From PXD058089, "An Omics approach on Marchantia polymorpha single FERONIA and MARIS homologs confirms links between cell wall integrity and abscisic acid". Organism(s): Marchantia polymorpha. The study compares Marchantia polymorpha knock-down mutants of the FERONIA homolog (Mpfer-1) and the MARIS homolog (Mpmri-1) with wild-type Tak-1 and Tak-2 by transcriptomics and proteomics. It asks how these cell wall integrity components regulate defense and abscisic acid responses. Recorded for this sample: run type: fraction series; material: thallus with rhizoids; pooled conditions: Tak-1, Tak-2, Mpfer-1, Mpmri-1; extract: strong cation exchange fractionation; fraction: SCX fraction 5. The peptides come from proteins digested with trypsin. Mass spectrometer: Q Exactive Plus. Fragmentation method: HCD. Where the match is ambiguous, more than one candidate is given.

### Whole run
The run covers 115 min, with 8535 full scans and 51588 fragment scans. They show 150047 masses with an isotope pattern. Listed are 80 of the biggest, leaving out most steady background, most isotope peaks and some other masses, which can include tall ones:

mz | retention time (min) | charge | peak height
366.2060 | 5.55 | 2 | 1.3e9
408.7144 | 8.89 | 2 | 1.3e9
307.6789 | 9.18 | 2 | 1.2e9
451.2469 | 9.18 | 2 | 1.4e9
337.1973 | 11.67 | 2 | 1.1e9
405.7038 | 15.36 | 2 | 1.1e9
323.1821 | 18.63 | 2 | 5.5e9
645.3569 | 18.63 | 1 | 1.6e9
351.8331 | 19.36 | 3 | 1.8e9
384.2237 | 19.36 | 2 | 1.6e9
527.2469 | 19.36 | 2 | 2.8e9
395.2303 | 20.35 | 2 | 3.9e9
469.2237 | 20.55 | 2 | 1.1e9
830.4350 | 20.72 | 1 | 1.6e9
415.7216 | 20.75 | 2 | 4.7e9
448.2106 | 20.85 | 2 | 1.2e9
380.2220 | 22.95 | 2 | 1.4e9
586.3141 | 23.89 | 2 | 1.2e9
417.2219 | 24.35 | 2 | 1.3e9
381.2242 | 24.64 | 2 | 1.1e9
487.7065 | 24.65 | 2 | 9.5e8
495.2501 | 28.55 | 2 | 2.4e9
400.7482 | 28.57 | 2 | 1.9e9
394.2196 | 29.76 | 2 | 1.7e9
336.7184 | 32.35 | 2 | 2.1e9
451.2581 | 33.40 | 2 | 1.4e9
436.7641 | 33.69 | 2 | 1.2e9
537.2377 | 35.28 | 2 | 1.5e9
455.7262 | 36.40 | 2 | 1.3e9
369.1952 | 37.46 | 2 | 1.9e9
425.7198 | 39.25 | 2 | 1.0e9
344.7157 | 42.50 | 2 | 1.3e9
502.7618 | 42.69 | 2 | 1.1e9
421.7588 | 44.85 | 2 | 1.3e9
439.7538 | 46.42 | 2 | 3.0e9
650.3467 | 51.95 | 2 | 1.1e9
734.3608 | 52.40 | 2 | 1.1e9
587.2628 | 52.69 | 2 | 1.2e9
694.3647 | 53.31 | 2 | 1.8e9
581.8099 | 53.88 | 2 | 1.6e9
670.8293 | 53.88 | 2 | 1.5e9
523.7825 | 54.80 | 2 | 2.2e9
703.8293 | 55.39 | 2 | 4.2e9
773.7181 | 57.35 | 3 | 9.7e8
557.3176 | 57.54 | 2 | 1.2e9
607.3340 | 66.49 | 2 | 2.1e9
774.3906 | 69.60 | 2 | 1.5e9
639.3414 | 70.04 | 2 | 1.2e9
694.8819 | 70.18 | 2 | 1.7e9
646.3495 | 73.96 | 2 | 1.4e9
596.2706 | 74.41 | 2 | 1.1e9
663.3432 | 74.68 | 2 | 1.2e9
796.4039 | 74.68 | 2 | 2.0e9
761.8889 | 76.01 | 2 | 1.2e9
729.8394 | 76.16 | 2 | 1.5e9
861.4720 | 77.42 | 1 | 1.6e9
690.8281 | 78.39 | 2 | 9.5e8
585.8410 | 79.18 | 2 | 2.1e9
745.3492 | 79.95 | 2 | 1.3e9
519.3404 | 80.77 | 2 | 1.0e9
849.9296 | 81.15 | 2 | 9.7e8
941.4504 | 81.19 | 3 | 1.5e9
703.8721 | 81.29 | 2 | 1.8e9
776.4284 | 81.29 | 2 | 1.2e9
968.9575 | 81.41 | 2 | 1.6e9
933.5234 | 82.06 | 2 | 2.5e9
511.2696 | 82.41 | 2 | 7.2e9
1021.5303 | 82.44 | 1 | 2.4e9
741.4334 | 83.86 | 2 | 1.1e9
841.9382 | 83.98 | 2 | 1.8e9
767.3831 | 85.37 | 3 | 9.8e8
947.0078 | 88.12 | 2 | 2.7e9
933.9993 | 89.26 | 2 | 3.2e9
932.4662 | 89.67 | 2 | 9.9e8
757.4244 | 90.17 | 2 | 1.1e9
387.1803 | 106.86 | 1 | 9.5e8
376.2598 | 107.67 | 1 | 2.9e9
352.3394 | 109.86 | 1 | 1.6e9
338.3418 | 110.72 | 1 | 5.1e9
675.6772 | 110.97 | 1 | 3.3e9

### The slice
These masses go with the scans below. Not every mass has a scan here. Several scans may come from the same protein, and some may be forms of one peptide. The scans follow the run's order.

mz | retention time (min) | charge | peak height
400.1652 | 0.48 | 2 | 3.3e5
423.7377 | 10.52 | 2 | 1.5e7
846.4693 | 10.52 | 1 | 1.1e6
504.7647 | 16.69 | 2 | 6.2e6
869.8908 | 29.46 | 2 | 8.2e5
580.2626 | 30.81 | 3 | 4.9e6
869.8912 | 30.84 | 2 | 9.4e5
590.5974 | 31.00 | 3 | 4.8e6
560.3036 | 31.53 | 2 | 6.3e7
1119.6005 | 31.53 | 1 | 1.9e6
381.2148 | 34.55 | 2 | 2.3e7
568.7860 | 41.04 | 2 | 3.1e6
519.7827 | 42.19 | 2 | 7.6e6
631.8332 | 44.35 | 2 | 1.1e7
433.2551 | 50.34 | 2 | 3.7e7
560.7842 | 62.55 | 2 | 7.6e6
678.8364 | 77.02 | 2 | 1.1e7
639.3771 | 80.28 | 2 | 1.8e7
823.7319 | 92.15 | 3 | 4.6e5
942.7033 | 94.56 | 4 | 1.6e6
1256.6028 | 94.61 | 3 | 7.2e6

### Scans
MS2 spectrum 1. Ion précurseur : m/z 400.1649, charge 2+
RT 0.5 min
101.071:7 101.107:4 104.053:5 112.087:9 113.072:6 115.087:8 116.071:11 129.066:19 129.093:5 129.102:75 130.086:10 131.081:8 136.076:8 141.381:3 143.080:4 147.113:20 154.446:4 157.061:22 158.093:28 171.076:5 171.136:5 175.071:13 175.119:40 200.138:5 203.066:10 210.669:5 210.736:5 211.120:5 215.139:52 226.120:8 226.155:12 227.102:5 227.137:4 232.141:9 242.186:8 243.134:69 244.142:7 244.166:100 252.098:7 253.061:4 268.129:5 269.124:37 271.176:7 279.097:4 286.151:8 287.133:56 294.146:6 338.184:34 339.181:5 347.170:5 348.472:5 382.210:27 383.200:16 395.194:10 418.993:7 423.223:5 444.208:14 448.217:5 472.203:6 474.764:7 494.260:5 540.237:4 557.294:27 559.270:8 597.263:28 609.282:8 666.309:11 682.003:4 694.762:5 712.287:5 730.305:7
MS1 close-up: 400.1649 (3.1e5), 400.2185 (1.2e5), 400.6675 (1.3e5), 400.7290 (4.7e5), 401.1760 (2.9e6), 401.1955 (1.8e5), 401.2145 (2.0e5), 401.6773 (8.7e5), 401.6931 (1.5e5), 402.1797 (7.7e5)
Putative IDs:
1. SDGSDYR [0.75]
2. something unlisted [0.25]
Annotation: 112.09 immonium R-NH3; 136.08 immonium Y; 158.09 y1-NH3; 175.07 a2; 175.12 y1; 203.07 b2; 338.18 y2; 540.24 y4; 597.26 y5; 712.29 y6

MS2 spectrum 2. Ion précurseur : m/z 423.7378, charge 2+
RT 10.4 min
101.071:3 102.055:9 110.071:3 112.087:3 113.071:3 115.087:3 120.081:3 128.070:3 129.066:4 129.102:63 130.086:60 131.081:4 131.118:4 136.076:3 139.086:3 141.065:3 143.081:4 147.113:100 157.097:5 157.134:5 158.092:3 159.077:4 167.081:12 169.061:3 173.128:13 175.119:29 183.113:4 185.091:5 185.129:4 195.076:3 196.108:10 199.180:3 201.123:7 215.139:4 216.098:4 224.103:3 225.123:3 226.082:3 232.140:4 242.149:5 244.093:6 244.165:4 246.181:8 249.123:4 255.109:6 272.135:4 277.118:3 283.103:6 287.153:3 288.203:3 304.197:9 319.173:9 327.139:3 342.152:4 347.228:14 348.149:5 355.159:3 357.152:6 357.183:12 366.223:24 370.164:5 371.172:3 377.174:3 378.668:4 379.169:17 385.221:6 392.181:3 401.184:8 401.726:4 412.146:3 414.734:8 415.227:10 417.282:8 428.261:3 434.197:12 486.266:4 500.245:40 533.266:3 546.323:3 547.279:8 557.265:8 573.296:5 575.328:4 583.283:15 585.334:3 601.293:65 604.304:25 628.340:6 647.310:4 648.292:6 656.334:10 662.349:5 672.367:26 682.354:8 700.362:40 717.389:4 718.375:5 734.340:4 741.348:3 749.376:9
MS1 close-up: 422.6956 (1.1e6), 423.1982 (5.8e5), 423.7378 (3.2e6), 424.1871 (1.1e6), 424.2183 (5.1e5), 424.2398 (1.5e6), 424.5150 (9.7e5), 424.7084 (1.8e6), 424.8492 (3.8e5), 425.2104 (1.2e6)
Putative IDs:
1. DRIDTVK [0.99]
Annotation: 112.09 immonium R-NH3; 129.10 y1-H2O; 130.09 y1-NH3; 147.11 y1; 173.13 internal-TV-CO; 183.11 internal-TV-H2O; 201.12 internal-TV; 246.18 y2; 255.11 b2-NH3; 272.14 b2; 347.23 y3; 366.22 y6++; 385.22 b3; 414.73 p-H2O++; 415.23 p-NH3++; 486.27 internal-RIDT; 500.25 b4; 573.30 a5; 583.28 b5-H2O; 601.29 b5; 672.37 a6; 682.35 b6-H2O; 700.36 b6

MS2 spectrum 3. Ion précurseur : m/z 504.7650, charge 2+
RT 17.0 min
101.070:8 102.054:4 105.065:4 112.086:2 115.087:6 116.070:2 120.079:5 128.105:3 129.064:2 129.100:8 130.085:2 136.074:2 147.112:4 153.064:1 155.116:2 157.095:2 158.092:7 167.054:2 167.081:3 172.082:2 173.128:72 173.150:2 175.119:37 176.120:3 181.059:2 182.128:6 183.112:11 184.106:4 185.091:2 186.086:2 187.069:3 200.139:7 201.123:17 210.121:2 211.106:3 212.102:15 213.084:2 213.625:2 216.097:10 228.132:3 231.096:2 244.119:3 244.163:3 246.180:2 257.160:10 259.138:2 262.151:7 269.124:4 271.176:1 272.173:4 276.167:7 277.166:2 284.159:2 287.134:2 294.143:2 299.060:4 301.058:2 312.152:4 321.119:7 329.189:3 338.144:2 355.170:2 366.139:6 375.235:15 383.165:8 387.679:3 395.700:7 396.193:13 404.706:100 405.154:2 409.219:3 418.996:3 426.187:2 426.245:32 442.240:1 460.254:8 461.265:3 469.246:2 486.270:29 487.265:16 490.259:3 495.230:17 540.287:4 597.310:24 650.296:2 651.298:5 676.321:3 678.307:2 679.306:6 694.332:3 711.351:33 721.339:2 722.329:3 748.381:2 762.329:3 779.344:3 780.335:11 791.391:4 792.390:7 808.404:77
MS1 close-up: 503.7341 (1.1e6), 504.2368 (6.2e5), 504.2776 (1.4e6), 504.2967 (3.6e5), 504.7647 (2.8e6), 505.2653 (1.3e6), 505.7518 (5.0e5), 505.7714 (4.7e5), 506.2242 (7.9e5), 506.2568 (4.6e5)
Putative IDs:
1. TVPNGNPGPR [0.99]
Annotation: 112.09 immonium R-NH3; 158.09 y1-NH3; 173.13 a2; 175.12 y1; 176.12 y1 13C; 183.11 b2-H2O; 184.11 internal-PN-CO; 201.12 b2; 212.10 internal-PN; 269.12 internal-PNG; 272.17 y2; 329.19 y3; 383.17 internal-PNGN; 396.19 y8-NH3++; 404.71 y8++; 409.22 y4-NH3; 426.25 y4; 540.29 y5; 597.31 y6; 694.33 y7-NH3; 711.35 y7; 808.40 y8

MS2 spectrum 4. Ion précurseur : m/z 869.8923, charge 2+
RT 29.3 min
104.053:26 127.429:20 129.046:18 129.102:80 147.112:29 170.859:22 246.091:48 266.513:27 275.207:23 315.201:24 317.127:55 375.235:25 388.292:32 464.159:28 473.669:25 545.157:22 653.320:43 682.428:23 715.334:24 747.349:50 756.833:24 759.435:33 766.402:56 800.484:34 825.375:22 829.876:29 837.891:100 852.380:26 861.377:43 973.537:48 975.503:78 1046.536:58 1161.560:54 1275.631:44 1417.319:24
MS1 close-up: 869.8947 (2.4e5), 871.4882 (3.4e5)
Putative IDs:
1. MNAM[Oxidation]NN[Deamidated]ASENAADLKK [0.90]
2. MNAM[Oxidation]N[Deamidated]NASENAADLKK [0.05]
Annotation (best match): 104.05 immonium M; 129.10 y1-H2O; 147.11 y1; 246.09 b2; 275.21 y2; 317.13 b3; 388.29 y3; 464.16 b4; 747.35 y14++; 759.44 y7; 837.89 p-CH4SO++; 861.38 p-NH3++; 975.50 y9; 1046.54 y10; 1161.56 y11; 1275.63 y12

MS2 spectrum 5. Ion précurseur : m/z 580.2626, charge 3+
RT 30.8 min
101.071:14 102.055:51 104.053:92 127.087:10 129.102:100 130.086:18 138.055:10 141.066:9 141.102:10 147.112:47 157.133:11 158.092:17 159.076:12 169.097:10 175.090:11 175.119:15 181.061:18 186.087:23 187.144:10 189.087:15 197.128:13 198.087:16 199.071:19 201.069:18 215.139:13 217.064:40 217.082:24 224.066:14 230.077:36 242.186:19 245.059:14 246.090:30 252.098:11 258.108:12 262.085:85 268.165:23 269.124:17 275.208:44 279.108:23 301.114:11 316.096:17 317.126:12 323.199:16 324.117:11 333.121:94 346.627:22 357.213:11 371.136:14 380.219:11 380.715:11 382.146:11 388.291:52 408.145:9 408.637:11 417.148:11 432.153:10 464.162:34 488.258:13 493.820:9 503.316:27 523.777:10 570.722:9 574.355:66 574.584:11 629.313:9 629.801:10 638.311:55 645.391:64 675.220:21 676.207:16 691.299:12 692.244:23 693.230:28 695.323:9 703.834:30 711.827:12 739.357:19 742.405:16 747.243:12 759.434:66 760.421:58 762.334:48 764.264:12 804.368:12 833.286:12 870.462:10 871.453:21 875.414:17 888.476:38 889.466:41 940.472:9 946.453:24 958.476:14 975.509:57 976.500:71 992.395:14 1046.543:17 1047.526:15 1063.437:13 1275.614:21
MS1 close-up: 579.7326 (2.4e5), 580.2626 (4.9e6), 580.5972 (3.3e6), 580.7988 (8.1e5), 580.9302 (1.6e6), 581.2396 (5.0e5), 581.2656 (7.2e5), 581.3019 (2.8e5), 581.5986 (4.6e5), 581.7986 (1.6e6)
The same neutral mass as scan 4, at another charge. A modification may sit on another residue here, which would move the fragments between the two sites. Shared peaks include that scan's b4, y1, y2, y3, y7, y9, y10 and y12.
Putative IDs:
1. M[Oxidation]NAMN[Deamidated]NASENAADLKK [0.50]
2. M[Oxidation]NAMNN[Deamidated]ASENAADLKK [0.45]
Annotation (best match): 102.06 immonium E; 104.05 immonium M; 129.10 y1-H2O; 130.09 y1-NH3; 141.07 internal-AS-H2O; 147.11 y1; 158.09 internal-NA-CO; 159.08 internal-AS; 186.09 internal-NA; 189.09 internal-SE-CO; 198.09 b2-CH4SO; 199.07 internal-SE-H2O; 217.08 internal-SE; 230.08 internal-N[Deamidated]N; 242.19 internal-LK; 245.06 b2-NH3; 258.11 internal-AAD; 262.09 b2; 269.12 b3-CH4SO; 275.21 y2; 301.11 internal-N[Deamidated]NA; 316.10 b3-NH3; 317.13 internal-NAM; 323.20 y6++; 333.12 b3; 357.21 internal-DLK; 380.22 y7++; 388.29 y3; 432.15 internal-NAMN[Deamidated]; 464.16 b4; 488.26 y9++; 503.32 y4; 523.78 y10++; 574.36 y5; 574.58 p-NH3+++; 629.80 y12-NH3++; 638.31 y12++; 645.39 y6; 675.22 b6-H2O; 676.21 b6-NH3; 693.23 b6; 695.32 y13-NH3++; 703.83 y13++; 742.41 y7-NH3; 747.24 b7-NH3; 759.43 y7; 764.26 b7; 833.29 b8-H2O; 870.46 y8-H2O; 871.45 y8-NH3; 888.48 y8; 958.48 y9-NH3; 975.51 y9; 1046.54 y10; 1275.61 y12

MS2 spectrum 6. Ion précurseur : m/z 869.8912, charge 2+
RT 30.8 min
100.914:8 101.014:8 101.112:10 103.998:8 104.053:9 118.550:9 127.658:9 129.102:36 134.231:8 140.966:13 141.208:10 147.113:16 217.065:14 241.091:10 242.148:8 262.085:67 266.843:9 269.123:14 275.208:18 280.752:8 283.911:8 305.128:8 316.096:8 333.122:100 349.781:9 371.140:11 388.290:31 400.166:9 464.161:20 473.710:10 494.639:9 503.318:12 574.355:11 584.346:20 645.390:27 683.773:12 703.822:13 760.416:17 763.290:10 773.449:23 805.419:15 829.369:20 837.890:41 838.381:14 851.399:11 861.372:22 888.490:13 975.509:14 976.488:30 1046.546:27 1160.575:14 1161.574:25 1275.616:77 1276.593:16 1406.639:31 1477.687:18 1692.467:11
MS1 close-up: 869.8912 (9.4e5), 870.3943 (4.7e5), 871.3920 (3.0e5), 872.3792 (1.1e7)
Putative IDs:
1. M[Oxidation]NAMNN[Deamidated]ASENAADLKK [0.45]
2. M[Oxidation]NAMNNASEN[Deamidated]AADLKK [0.40]
3. M[Oxidation]NAMN[Deamidated]NASENAADLKK [0.10]
Annotation (best match): 104.05 immonium M; 129.10 y1-H2O; 147.11 y1; 262.09 b2; 269.12 b3-CH4SO; 275.21 y2; 305.13 a3; 316.10 b3-NH3; 333.12 b3; 388.29 y3; 400.17 b4-CH4SO; 464.16 b4; 503.32 y4; 574.36 y5; 645.39 y6; 837.89 p-CH4SO++; 861.37 p-NH3++; 975.51 y9; 1046.55 y10; 1161.57 y11; 1275.62 y12; 1477.69 y14

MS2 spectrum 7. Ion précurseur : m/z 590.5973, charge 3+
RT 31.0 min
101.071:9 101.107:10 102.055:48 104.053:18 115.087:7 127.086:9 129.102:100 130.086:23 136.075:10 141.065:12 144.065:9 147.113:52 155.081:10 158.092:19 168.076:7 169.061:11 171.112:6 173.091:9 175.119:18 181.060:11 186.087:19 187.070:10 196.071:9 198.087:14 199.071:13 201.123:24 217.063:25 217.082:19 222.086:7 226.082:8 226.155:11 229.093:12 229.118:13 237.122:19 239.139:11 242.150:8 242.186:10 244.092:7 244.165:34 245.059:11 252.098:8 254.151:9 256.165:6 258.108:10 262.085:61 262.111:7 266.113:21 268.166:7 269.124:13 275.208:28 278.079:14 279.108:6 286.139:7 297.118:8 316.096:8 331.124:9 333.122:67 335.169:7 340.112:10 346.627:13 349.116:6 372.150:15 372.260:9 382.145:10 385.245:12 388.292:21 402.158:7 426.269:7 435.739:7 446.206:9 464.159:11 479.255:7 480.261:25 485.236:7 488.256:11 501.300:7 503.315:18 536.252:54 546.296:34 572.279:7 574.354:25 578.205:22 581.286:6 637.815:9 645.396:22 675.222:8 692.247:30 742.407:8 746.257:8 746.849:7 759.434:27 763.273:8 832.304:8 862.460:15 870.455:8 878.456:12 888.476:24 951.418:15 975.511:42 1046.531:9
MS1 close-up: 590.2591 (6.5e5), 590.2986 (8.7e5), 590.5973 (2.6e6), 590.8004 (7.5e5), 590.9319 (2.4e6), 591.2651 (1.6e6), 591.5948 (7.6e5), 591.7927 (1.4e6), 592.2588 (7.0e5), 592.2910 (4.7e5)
Compared with scan 4, the neutral mass is about 31.00 Da heavier. Shared peaks include that scan's y1, y2, y3, y7, y9 and y10.
Putative IDs:
1. M[Dioxidation]NAM[Oxidation]NNASENAADLKK [0.85]
2. something unlisted [0.15]
Annotation: 101.11 immonium K; 102.06 immonium E; 104.05 immonium M; 129.10 y1-H2O; 130.09 y1-NH3; 147.11 y1; 258.11 internal-AAD; 275.21 y2; 278.08 b2; 331.12 internal-SEN; 333.12 internal-NAM[Oxidation]; 349.12 b3; 372.15 internal-NAAD; 388.29 y3; 402.16 internal-NASE; 435.74 y8-H2O++; 479.26 y9-H2O++; 488.26 y9++; 503.32 y4; 536.25 y15+++; 572.28 y11-NH3++; 574.35 y5; 637.82 y12++; 645.40 y6; 742.41 y7-NH3; 746.85 y14++; 759.43 y7; 870.46 y8-H2O; 888.48 y8; 975.51 y9; 1046.53 y10

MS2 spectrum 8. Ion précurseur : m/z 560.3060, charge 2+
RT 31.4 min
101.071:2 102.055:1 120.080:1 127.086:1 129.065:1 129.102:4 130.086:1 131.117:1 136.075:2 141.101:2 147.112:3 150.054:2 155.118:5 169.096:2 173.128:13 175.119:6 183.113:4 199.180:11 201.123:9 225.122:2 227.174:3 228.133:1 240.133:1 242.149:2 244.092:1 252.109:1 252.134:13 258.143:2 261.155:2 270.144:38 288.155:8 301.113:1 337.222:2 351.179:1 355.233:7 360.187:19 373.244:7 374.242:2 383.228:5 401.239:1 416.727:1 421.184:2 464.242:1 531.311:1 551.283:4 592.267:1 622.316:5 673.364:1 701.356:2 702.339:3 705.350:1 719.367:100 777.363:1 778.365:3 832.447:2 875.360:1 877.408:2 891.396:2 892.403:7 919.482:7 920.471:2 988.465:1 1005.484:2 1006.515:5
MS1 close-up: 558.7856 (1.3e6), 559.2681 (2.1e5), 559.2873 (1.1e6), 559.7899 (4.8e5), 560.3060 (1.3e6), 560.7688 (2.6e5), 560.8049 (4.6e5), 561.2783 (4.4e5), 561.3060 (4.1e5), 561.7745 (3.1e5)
Putative IDs:
1. LSSIPASSTTR [0.99]
Annotation: 141.10 internal-PA-CO; 169.10 internal-PA; 173.13 a2; 175.12 y1; 183.11 b2-H2O; 201.12 b2; 270.14 b3-H2O; 288.16 b3; 351.18 y7-H2O++; 360.19 y7++; 373.24 a4; 383.23 b4-H2O; 401.24 b4; 416.73 y8++; 464.24 y4; 551.28 y5; 622.32 y6; 701.36 y7-H2O; 702.34 y7-NH3; 719.37 y7; 832.45 y8; 919.48 y9; 1006.52 y10

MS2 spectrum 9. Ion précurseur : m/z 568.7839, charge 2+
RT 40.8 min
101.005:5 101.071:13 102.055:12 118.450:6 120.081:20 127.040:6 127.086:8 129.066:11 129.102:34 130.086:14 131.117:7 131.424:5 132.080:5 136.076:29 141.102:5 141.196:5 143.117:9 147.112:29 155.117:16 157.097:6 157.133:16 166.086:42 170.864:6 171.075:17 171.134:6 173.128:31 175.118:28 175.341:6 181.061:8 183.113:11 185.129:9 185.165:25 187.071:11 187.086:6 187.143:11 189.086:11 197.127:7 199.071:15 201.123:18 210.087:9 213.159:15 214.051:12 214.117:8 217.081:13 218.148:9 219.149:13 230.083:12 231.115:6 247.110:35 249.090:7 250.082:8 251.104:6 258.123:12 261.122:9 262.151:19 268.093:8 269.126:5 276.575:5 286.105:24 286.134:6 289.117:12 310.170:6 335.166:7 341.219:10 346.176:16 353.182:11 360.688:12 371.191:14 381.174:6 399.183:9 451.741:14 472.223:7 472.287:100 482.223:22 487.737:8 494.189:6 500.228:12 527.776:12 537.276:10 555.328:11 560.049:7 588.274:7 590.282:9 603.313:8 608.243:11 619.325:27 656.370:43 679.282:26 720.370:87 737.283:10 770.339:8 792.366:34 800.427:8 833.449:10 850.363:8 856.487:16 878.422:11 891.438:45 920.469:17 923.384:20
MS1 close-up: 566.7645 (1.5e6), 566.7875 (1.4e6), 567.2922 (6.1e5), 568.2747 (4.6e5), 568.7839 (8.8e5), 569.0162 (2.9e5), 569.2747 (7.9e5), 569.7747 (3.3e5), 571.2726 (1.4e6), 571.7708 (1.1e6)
Putative IDs:
1. ESSITM[Oxidation]PSIR [0.99]
Annotation: 102.06 a1; 175.12 y1; 189.09 a2; 199.07 b2-H2O; 217.08 b2; 286.11 b3-H2O; 360.69 y6++; 399.18 b4-H2O; 451.74 y8-H2O++; 472.29 y4; 500.23 b5-H2O; 619.33 y5; 656.37 y6-CH4SO; 720.37 y6; 833.45 y7; 856.49 y8-CH4SO
Probable second peptide in the scan: VM[Oxidation]VIAC[Carbamidomethyl]ADSR [z=2] - 247.11 b2; 262.15 y2; 346.18 b3; 608.24 y5; 679.28 y6; 792.37 y7; 891.44 y8

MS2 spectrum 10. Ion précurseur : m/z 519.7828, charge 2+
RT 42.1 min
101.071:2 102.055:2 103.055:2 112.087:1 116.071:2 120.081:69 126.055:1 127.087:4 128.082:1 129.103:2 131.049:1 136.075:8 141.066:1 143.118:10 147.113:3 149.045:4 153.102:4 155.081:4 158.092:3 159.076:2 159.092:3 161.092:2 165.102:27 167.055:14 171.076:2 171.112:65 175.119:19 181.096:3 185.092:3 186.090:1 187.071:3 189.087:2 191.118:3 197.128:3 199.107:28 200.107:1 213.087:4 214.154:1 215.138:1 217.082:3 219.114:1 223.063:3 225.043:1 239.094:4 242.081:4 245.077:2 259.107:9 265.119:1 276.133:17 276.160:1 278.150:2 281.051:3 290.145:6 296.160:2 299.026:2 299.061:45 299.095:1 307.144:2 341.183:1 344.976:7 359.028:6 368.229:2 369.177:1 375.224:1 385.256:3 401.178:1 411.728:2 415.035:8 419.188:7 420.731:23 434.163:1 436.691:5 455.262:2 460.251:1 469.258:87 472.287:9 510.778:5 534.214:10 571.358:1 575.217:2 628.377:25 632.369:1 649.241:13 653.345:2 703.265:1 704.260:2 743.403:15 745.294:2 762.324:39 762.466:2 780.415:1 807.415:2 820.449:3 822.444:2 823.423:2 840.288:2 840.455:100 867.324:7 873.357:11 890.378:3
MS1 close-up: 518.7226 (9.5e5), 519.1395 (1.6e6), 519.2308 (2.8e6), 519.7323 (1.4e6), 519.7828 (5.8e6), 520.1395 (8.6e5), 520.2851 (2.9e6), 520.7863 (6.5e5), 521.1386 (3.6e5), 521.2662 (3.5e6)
Putative IDs:
1. TPPDGVSPLR [0.99]
Annotation: 112.09 immonium R-NH3; 158.09 y1-NH3; 171.11 a2; 175.12 y1; 181.10 b2-H2O; 185.09 internal-SP; 199.11 b2; 213.09 internal-PD; 278.15 b3-H2O; 296.16 b3; 341.18 internal-GVSP; 368.23 y3-NH3; 369.18 internal-PDGV; 385.26 y3; 411.73 y8-H2O++; 420.73 y8++; 455.26 y4-NH3; 460.25 y9-H2O++; 469.26 y9++; 472.29 y4; 510.78 p-H2O++; 571.36 y5; 628.38 y6; 743.40 y7; 822.44 y8-H2O; 823.42 y8-NH3; 840.46 y8

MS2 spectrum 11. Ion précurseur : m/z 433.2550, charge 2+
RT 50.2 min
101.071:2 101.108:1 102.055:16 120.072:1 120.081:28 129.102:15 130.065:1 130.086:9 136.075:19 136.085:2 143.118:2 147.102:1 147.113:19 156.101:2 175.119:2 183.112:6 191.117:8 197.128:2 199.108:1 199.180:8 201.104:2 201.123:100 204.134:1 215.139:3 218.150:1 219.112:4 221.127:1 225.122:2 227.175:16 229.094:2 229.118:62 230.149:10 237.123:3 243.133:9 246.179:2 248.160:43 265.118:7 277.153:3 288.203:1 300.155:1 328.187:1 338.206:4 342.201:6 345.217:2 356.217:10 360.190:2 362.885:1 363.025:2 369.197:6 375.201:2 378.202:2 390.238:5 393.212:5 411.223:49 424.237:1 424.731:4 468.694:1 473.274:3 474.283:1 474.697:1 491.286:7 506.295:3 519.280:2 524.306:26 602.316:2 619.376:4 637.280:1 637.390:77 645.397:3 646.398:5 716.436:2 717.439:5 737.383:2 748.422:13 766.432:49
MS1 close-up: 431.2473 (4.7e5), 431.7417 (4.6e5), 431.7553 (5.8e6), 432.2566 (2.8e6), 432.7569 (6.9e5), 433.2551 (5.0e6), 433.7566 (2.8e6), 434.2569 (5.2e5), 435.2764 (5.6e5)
Putative IDs:
1. VELLYTK [0.65]
2. VEILYTK [0.35]
Annotation (best match): 101.11 immonium K; 102.06 immonium E; 129.10 y1-H2O; 130.09 y1-NH3; 136.08 immonium Y; 147.11 y1; 199.18 internal-LL-CO; 201.12 a2; 215.14 internal-EL-CO; 225.12 internal-EL-H2O; 227.18 internal-LL; 229.12 b2; 230.15 y2-H2O; 237.12 internal-YT-CO; 243.13 internal-EL; 248.16 y2; 265.12 internal-YT; 277.15 internal-LY; 338.21 internal-ELL-H2O; 342.20 b3; 356.22 internal-ELL; 360.19 internal-LYT-H2O; 378.20 internal-LYT; 390.24 internal-LLY; 393.21 y3-H2O; 411.22 y3; 491.29 internal-LLYT; 506.30 y4-H2O; 519.28 internal-ELLY; 524.31 y4; 619.38 y5-H2O; 637.39 y5; 748.42 y6-H2O; 766.43 y6

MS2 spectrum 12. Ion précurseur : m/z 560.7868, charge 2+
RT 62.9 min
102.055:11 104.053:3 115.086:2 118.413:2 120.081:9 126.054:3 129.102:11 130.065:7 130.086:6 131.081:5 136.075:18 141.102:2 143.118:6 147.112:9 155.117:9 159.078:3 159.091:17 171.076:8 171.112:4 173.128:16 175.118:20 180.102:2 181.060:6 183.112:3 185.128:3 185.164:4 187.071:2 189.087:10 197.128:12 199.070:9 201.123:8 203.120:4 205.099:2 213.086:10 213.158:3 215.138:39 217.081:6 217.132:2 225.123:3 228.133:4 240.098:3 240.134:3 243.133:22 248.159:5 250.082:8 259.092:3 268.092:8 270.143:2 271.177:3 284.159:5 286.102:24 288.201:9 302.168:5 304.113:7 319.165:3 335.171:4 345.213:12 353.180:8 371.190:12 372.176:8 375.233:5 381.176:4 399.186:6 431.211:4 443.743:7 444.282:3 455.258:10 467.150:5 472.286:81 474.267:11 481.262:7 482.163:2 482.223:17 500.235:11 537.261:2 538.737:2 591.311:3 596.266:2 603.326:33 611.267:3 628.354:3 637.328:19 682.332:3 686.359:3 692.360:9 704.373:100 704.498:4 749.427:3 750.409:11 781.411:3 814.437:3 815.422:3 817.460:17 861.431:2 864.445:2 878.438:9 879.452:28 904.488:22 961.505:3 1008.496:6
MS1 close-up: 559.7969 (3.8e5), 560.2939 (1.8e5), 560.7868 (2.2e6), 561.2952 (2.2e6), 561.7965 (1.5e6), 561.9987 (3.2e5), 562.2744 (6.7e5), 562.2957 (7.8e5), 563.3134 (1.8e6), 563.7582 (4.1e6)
Compared with scan 9, this peptide measures about 15.99 Da lighter. Shared peaks include that scan's b2, y1 and y4. Shifted by that mass: that scan's y5 to 603.33, y6 to 704.37, y7 to 817.46.
Putative IDs:
1. ESSITMPSIR [0.99]
Annotation: 102.06 a1; 104.05 immonium M; 173.13 internal-SI-CO; 175.12 y1; 183.11 internal-SI-H2O; 189.09 a2; 197.13 internal-IT-H2O; 199.07 b2-H2O; 201.12 internal-SI; 215.14 internal-IT; 217.08 b2; 271.18 y2-NH3; 286.10 b3-H2O; 288.20 y2; 302.17 y5++; 304.11 b3; 375.23 y3; 399.19 b4-H2O; 443.74 y8-H2O++; 455.26 y4-NH3; 472.29 y4; 500.24 b5-H2O; 603.33 y5; 686.36 y6-H2O; 704.37 y6; 817.46 y7; 904.49 y8
Probable second peptide in the scan: LEELYGEIR [z=2] - 243.13 b2; 372.18 b3; 474.27 y4; 637.33 y5; 750.41 y6; 879.45 y7; 1008.50 y8

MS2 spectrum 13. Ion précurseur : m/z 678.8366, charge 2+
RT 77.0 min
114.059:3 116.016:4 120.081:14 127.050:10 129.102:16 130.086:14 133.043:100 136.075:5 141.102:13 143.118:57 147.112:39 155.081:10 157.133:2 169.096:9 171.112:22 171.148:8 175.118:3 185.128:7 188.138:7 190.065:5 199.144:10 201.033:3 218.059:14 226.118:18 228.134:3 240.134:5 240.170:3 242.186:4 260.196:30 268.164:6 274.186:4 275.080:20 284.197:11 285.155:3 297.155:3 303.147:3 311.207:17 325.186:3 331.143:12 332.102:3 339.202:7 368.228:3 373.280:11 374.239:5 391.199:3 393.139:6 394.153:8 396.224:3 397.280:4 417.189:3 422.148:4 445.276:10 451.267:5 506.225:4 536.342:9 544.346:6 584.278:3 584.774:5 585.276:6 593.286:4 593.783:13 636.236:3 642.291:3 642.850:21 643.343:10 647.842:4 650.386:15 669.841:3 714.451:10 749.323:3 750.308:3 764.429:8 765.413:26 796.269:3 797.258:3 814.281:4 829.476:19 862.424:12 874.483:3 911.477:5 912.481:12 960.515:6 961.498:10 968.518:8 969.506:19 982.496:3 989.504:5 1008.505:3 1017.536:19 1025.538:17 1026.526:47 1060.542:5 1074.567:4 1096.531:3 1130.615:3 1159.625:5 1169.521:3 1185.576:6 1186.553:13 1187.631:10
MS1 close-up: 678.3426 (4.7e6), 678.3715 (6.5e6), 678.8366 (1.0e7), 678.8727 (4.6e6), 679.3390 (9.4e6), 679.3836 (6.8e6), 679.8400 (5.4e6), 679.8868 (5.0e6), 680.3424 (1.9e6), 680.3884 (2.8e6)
Putative IDs:
1. GLC[Carbamidomethyl]GGFN[Deamidated]NYIIK [0.95]
Annotation: 120.08 immonium F; 129.10 y1-H2O; 130.09 y1-NH3; 133.04 immonium C(cam); 136.08 immonium Y; 143.12 a2; 147.11 y1; 171.11 b2; 242.19 y2-H2O; 260.20 y2; 275.08 internal-C[Carbamidomethyl]GG; 303.15 a3; 331.14 b3; 373.28 y3; 391.20 internal-NYI; 393.14 internal-N[Deamidated]NY; 422.15 internal-C[Carbamidomethyl]GGF; 506.23 internal-N[Deamidated]NYI; 536.34 y4; 593.78 y10++; 650.39 y5; 765.41 y6; 912.48 y7; 969.51 y8; 1026.53 y9; 1169.52 y10-NH3; 1186.55 y10

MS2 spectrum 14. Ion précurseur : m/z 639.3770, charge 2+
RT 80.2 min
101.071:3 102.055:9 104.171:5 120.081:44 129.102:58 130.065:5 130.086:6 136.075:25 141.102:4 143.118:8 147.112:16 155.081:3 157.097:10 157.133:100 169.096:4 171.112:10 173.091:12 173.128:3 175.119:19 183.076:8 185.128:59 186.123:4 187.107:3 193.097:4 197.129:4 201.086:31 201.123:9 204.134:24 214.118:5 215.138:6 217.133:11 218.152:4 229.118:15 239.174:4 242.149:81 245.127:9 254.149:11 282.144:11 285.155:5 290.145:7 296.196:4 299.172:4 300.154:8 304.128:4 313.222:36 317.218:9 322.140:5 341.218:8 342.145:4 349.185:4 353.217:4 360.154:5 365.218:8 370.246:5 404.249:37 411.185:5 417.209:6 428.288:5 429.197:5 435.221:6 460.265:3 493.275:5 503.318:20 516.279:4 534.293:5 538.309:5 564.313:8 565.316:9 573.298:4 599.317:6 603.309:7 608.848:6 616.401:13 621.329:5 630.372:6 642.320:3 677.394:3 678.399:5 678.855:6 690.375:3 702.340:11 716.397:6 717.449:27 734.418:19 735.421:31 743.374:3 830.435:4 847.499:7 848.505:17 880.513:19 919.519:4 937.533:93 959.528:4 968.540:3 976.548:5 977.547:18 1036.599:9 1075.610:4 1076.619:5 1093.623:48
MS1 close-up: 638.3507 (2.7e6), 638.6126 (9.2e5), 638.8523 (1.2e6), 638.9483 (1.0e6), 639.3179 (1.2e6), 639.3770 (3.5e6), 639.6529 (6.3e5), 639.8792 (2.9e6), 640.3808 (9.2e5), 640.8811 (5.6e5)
Putative IDs:
1. ALGVGYTIVSIGK [0.99]
Annotation: 129.10 y1-H2O; 130.09 y1-NH3; 136.08 immonium Y; 143.12 internal-LG-CO; 147.11 y1; 157.10 internal-GV; 157.13 a2; 171.11 internal-LG; 173.13 internal-SI-CO; 185.13 b2; 186.12 y2-H2O; 187.11 y2-NH3; 197.13 internal-TI-H2O; 201.12 internal-SI; 204.13 y2; 214.12 internal-GVG; 215.14 internal-TI; 242.15 b3; 304.13 internal-GYT-H2O; 313.22 a4; 317.22 y3; 322.14 internal-GYT; 341.22 b4; 404.25 y4; 435.22 internal-GYTI; 460.27 y9-H2O++; 503.32 y5; 538.31 y11-H2O++; 616.40 y6; 630.37 p-H2O++; 717.45 y7; 880.51 y8; 919.52 y9-H2O; 937.53 y9; 1036.60 y10; 1075.61 y11-H2O; 1093.62 y11

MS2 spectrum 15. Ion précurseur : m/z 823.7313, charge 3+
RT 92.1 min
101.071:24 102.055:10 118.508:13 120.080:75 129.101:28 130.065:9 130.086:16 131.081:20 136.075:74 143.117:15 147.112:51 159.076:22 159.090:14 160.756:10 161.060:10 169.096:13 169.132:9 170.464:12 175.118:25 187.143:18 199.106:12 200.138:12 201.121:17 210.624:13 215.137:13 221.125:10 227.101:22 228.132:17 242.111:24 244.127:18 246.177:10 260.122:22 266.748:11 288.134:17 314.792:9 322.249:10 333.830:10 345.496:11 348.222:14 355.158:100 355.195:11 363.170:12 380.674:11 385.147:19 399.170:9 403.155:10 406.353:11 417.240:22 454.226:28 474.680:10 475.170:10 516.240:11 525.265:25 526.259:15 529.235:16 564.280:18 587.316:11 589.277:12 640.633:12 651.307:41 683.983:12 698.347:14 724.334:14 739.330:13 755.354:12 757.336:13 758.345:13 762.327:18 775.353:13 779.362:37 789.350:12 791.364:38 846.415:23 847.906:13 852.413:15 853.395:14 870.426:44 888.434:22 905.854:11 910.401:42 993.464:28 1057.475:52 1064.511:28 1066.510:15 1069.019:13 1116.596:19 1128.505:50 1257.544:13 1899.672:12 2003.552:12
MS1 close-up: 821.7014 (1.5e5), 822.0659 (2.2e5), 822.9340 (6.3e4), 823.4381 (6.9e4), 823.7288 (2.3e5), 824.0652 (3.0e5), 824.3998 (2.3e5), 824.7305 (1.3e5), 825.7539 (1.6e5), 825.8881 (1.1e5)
Putative IDs:
1. SATLDTWLPEQVAFMQSM[Oxidation]GNVK [0.99]
Annotation: 101.07 immonium Q; 102.06 immonium E; 120.08 immonium F; 129.10 y1-H2O; 130.09 y1-NH3; 131.08 a2; 147.11 y1; 159.08 b2; 159.09 immonium W; 242.11 b3-H2O; 246.18 y2; 260.12 b3; 355.16 internal-PEQ; 355.20 b4-H2O; 385.15 internal-DTW-H2O; 403.16 internal-DTW; 417.24 y4; 454.23 internal-PEQV; 516.24 internal-LDTW; 526.26 internal-WLPE; 529.24 y9++; 564.28 y5; 589.28 b6; 651.31 y6; 757.34 b7-H2O; 762.33 y7-NH3; 775.35 b7; 779.36 y7; 791.36 y14++; 847.91 y15++; 870.43 b8-H2O; 888.43 b8; 910.40 y8; 993.46 y9-CH4SO; 1057.48 y9; 1064.51 y10-CH4SO; 1128.51 y10

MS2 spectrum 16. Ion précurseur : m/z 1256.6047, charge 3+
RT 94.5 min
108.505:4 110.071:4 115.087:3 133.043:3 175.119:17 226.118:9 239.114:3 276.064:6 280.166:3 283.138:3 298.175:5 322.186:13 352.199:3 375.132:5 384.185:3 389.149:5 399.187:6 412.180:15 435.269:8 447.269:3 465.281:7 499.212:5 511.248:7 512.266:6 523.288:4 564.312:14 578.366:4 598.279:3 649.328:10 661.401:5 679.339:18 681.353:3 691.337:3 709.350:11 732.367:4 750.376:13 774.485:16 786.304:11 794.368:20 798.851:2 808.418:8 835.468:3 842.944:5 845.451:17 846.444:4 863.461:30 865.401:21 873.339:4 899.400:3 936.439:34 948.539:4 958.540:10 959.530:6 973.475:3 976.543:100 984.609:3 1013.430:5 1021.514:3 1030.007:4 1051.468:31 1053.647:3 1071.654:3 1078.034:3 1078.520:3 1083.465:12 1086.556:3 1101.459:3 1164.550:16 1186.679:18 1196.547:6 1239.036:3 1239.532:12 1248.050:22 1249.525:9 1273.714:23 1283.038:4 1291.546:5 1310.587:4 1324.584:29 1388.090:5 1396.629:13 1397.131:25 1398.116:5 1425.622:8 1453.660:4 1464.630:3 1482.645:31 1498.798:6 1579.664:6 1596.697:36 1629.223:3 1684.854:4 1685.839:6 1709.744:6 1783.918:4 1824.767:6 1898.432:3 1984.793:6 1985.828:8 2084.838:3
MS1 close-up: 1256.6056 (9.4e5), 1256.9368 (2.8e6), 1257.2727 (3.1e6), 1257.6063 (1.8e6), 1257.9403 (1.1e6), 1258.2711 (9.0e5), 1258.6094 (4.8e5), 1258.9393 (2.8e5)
Putative IDs:
1. SDPVIHTLLPLSPQGEVC[Carbamidomethyl]DINGTC[Carbamidomethyl]LDAADDELFR [0.99]
Annotation: 110.07 immonium H; 133.04 immonium C(cam); 175.12 y1; 226.12 internal-PQ; 239.11 internal-HT; 276.06 internal-C[Carbamidomethyl]D; 280.17 internal-PLS-H2O; 283.14 internal-PQG; 298.18 internal-PLS; 322.19 y2; 352.20 internal-IHT; 375.13 internal-VC[Carbamidomethyl]D; 389.15 internal-EVC[Carbamidomethyl]; 399.19 b4; 412.18 internal-PQGE; 435.27 y3; 447.27 internal-PVIH; 465.28 internal-IHTL; 511.25 internal-PQGEV; 512.27 b5; 523.29 internal-PLSPQ; 564.31 y4; 649.33 b6; 661.40 internal-PVIHTL; 679.34 y5; 732.37 b7-H2O; 750.38 b7; 794.37 y6; 798.85 y14++; 835.47 a8; 842.94 b16++; 845.45 b8-H2O; 863.46 b8; 865.40 y7; 936.44 y8; 958.54 b9-H2O; 976.54 b9; 1030.01 b19++; 1051.47 y9; 1078.03 b20-NH3++; 1086.56 b20++; 1164.55 y10; 1186.68 b11; 1239.04 y22-H2O++; 1239.53 y22-NH3++; 1248.05 y22++; 1273.71 b12; 1283.04 y23-NH3++; 1291.55 y23++; 1324.58 y11; 1396.63 y25++; 1397.13 y25++ 13C; 1425.62 y12; 1464.63 y13-H2O; 1482.65 y13; 1579.66 y14-NH3; 1596.70 y14

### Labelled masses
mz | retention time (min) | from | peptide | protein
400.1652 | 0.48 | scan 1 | SDGSDYR (uncertain) | Arf-GAP domain-containing protein (A0A176WIJ5), if the peptide is right
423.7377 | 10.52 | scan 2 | DRIDTVK | F-ATPase gamma subunit (A0AAF6BK76)
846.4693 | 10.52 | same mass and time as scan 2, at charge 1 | DRIDTVK | F-ATPase gamma subunit (A0AAF6BK76)
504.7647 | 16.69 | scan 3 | TVPNGNPGPR | Arf-GAP domain-containing protein (A0A176WIJ5)
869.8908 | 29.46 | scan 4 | MNAM[Oxidation]NN[Deamidated]ASENAADLKK (site uncertain) | F-ATPase gamma subunit (A0AAF6BK76)
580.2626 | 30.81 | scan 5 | M[Oxidation]NAMN[Deamidated]NASENAADLKK (site uncertain) | F-ATPase gamma subunit (A0AAF6BK76)
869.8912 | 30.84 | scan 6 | M[Oxidation]NAMNN[Deamidated]ASENAADLKK (site uncertain) | F-ATPase gamma subunit (A0AAF6BK76)
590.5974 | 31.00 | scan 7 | M[Dioxidation]NAM[Oxidation]NNASENAADLKK | F-ATPase gamma subunit (A0AAF6BK76)
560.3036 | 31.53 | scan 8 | LSSIPASSTTR | Arf-GAP domain-containing protein (A0A176WIJ5)
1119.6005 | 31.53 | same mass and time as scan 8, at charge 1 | LSSIPASSTTR | Arf-GAP domain-containing protein (A0A176WIJ5)
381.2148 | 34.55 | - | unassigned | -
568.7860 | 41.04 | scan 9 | ESSITM[Oxidation]PSIR | Arf-GAP domain-containing protein (A0A176WIJ5)
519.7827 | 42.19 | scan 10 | TPPDGVSPLR | Arf-GAP domain-containing protein (A0A176WIJ5)
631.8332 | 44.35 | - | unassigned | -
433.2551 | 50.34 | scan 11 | VELLYTK (I or L uncertain) | F-ATPase gamma subunit (A0AAF6BK76)
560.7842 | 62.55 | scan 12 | ESSITMPSIR | Arf-GAP domain-containing protein (A0A176WIJ5)
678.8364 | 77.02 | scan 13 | GLC[Carbamidomethyl]GGFN[Deamidated]NYIIK | F-ATPase gamma subunit (A0AAF6BK76)
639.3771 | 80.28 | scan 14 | ALGVGYTIVSIGK | F-ATPase gamma subunit (A0AAF6BK76)
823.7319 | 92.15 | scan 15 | SATLDTWLPEQVAFMQSM[Oxidation]GNVK | Arf-GAP domain-containing protein (A0A176WIJ5)
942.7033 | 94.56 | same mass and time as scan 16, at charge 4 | SDPVIHTLLPLSPQGEVC[Carbamidomethyl]DINGTC[Carbamidomethyl]LDAADDELFR | F-ATPase gamma subunit (A0AAF6BK76)
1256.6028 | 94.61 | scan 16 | SDPVIHTLLPLSPQGEVC[Carbamidomethyl]DINGTC[Carbamidomethyl]LDAADDELFR | F-ATPase gamma subunit (A0AAF6BK76)

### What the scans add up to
- Scans 2, 4, 5, 6, 7, 11, 13, 14 and 16: 6 peptides of F-ATPase gamma subunit (Mp_5g19870, A0AAF6BK76). These scans cover residues 69-75, 148-159, 170-182, 230-236, 243-276 and 340-355 of its 384 residues.
- Scans 3, 8, 9, 10, 12 and 15: 5 peptides of Arf-GAP domain-containing protein (AXG93_1793s1020, A0A176WIJ5). These scans cover residues 72-93, 230-260 and 263-272 of its 614 residues. Scan 1 may belong here too.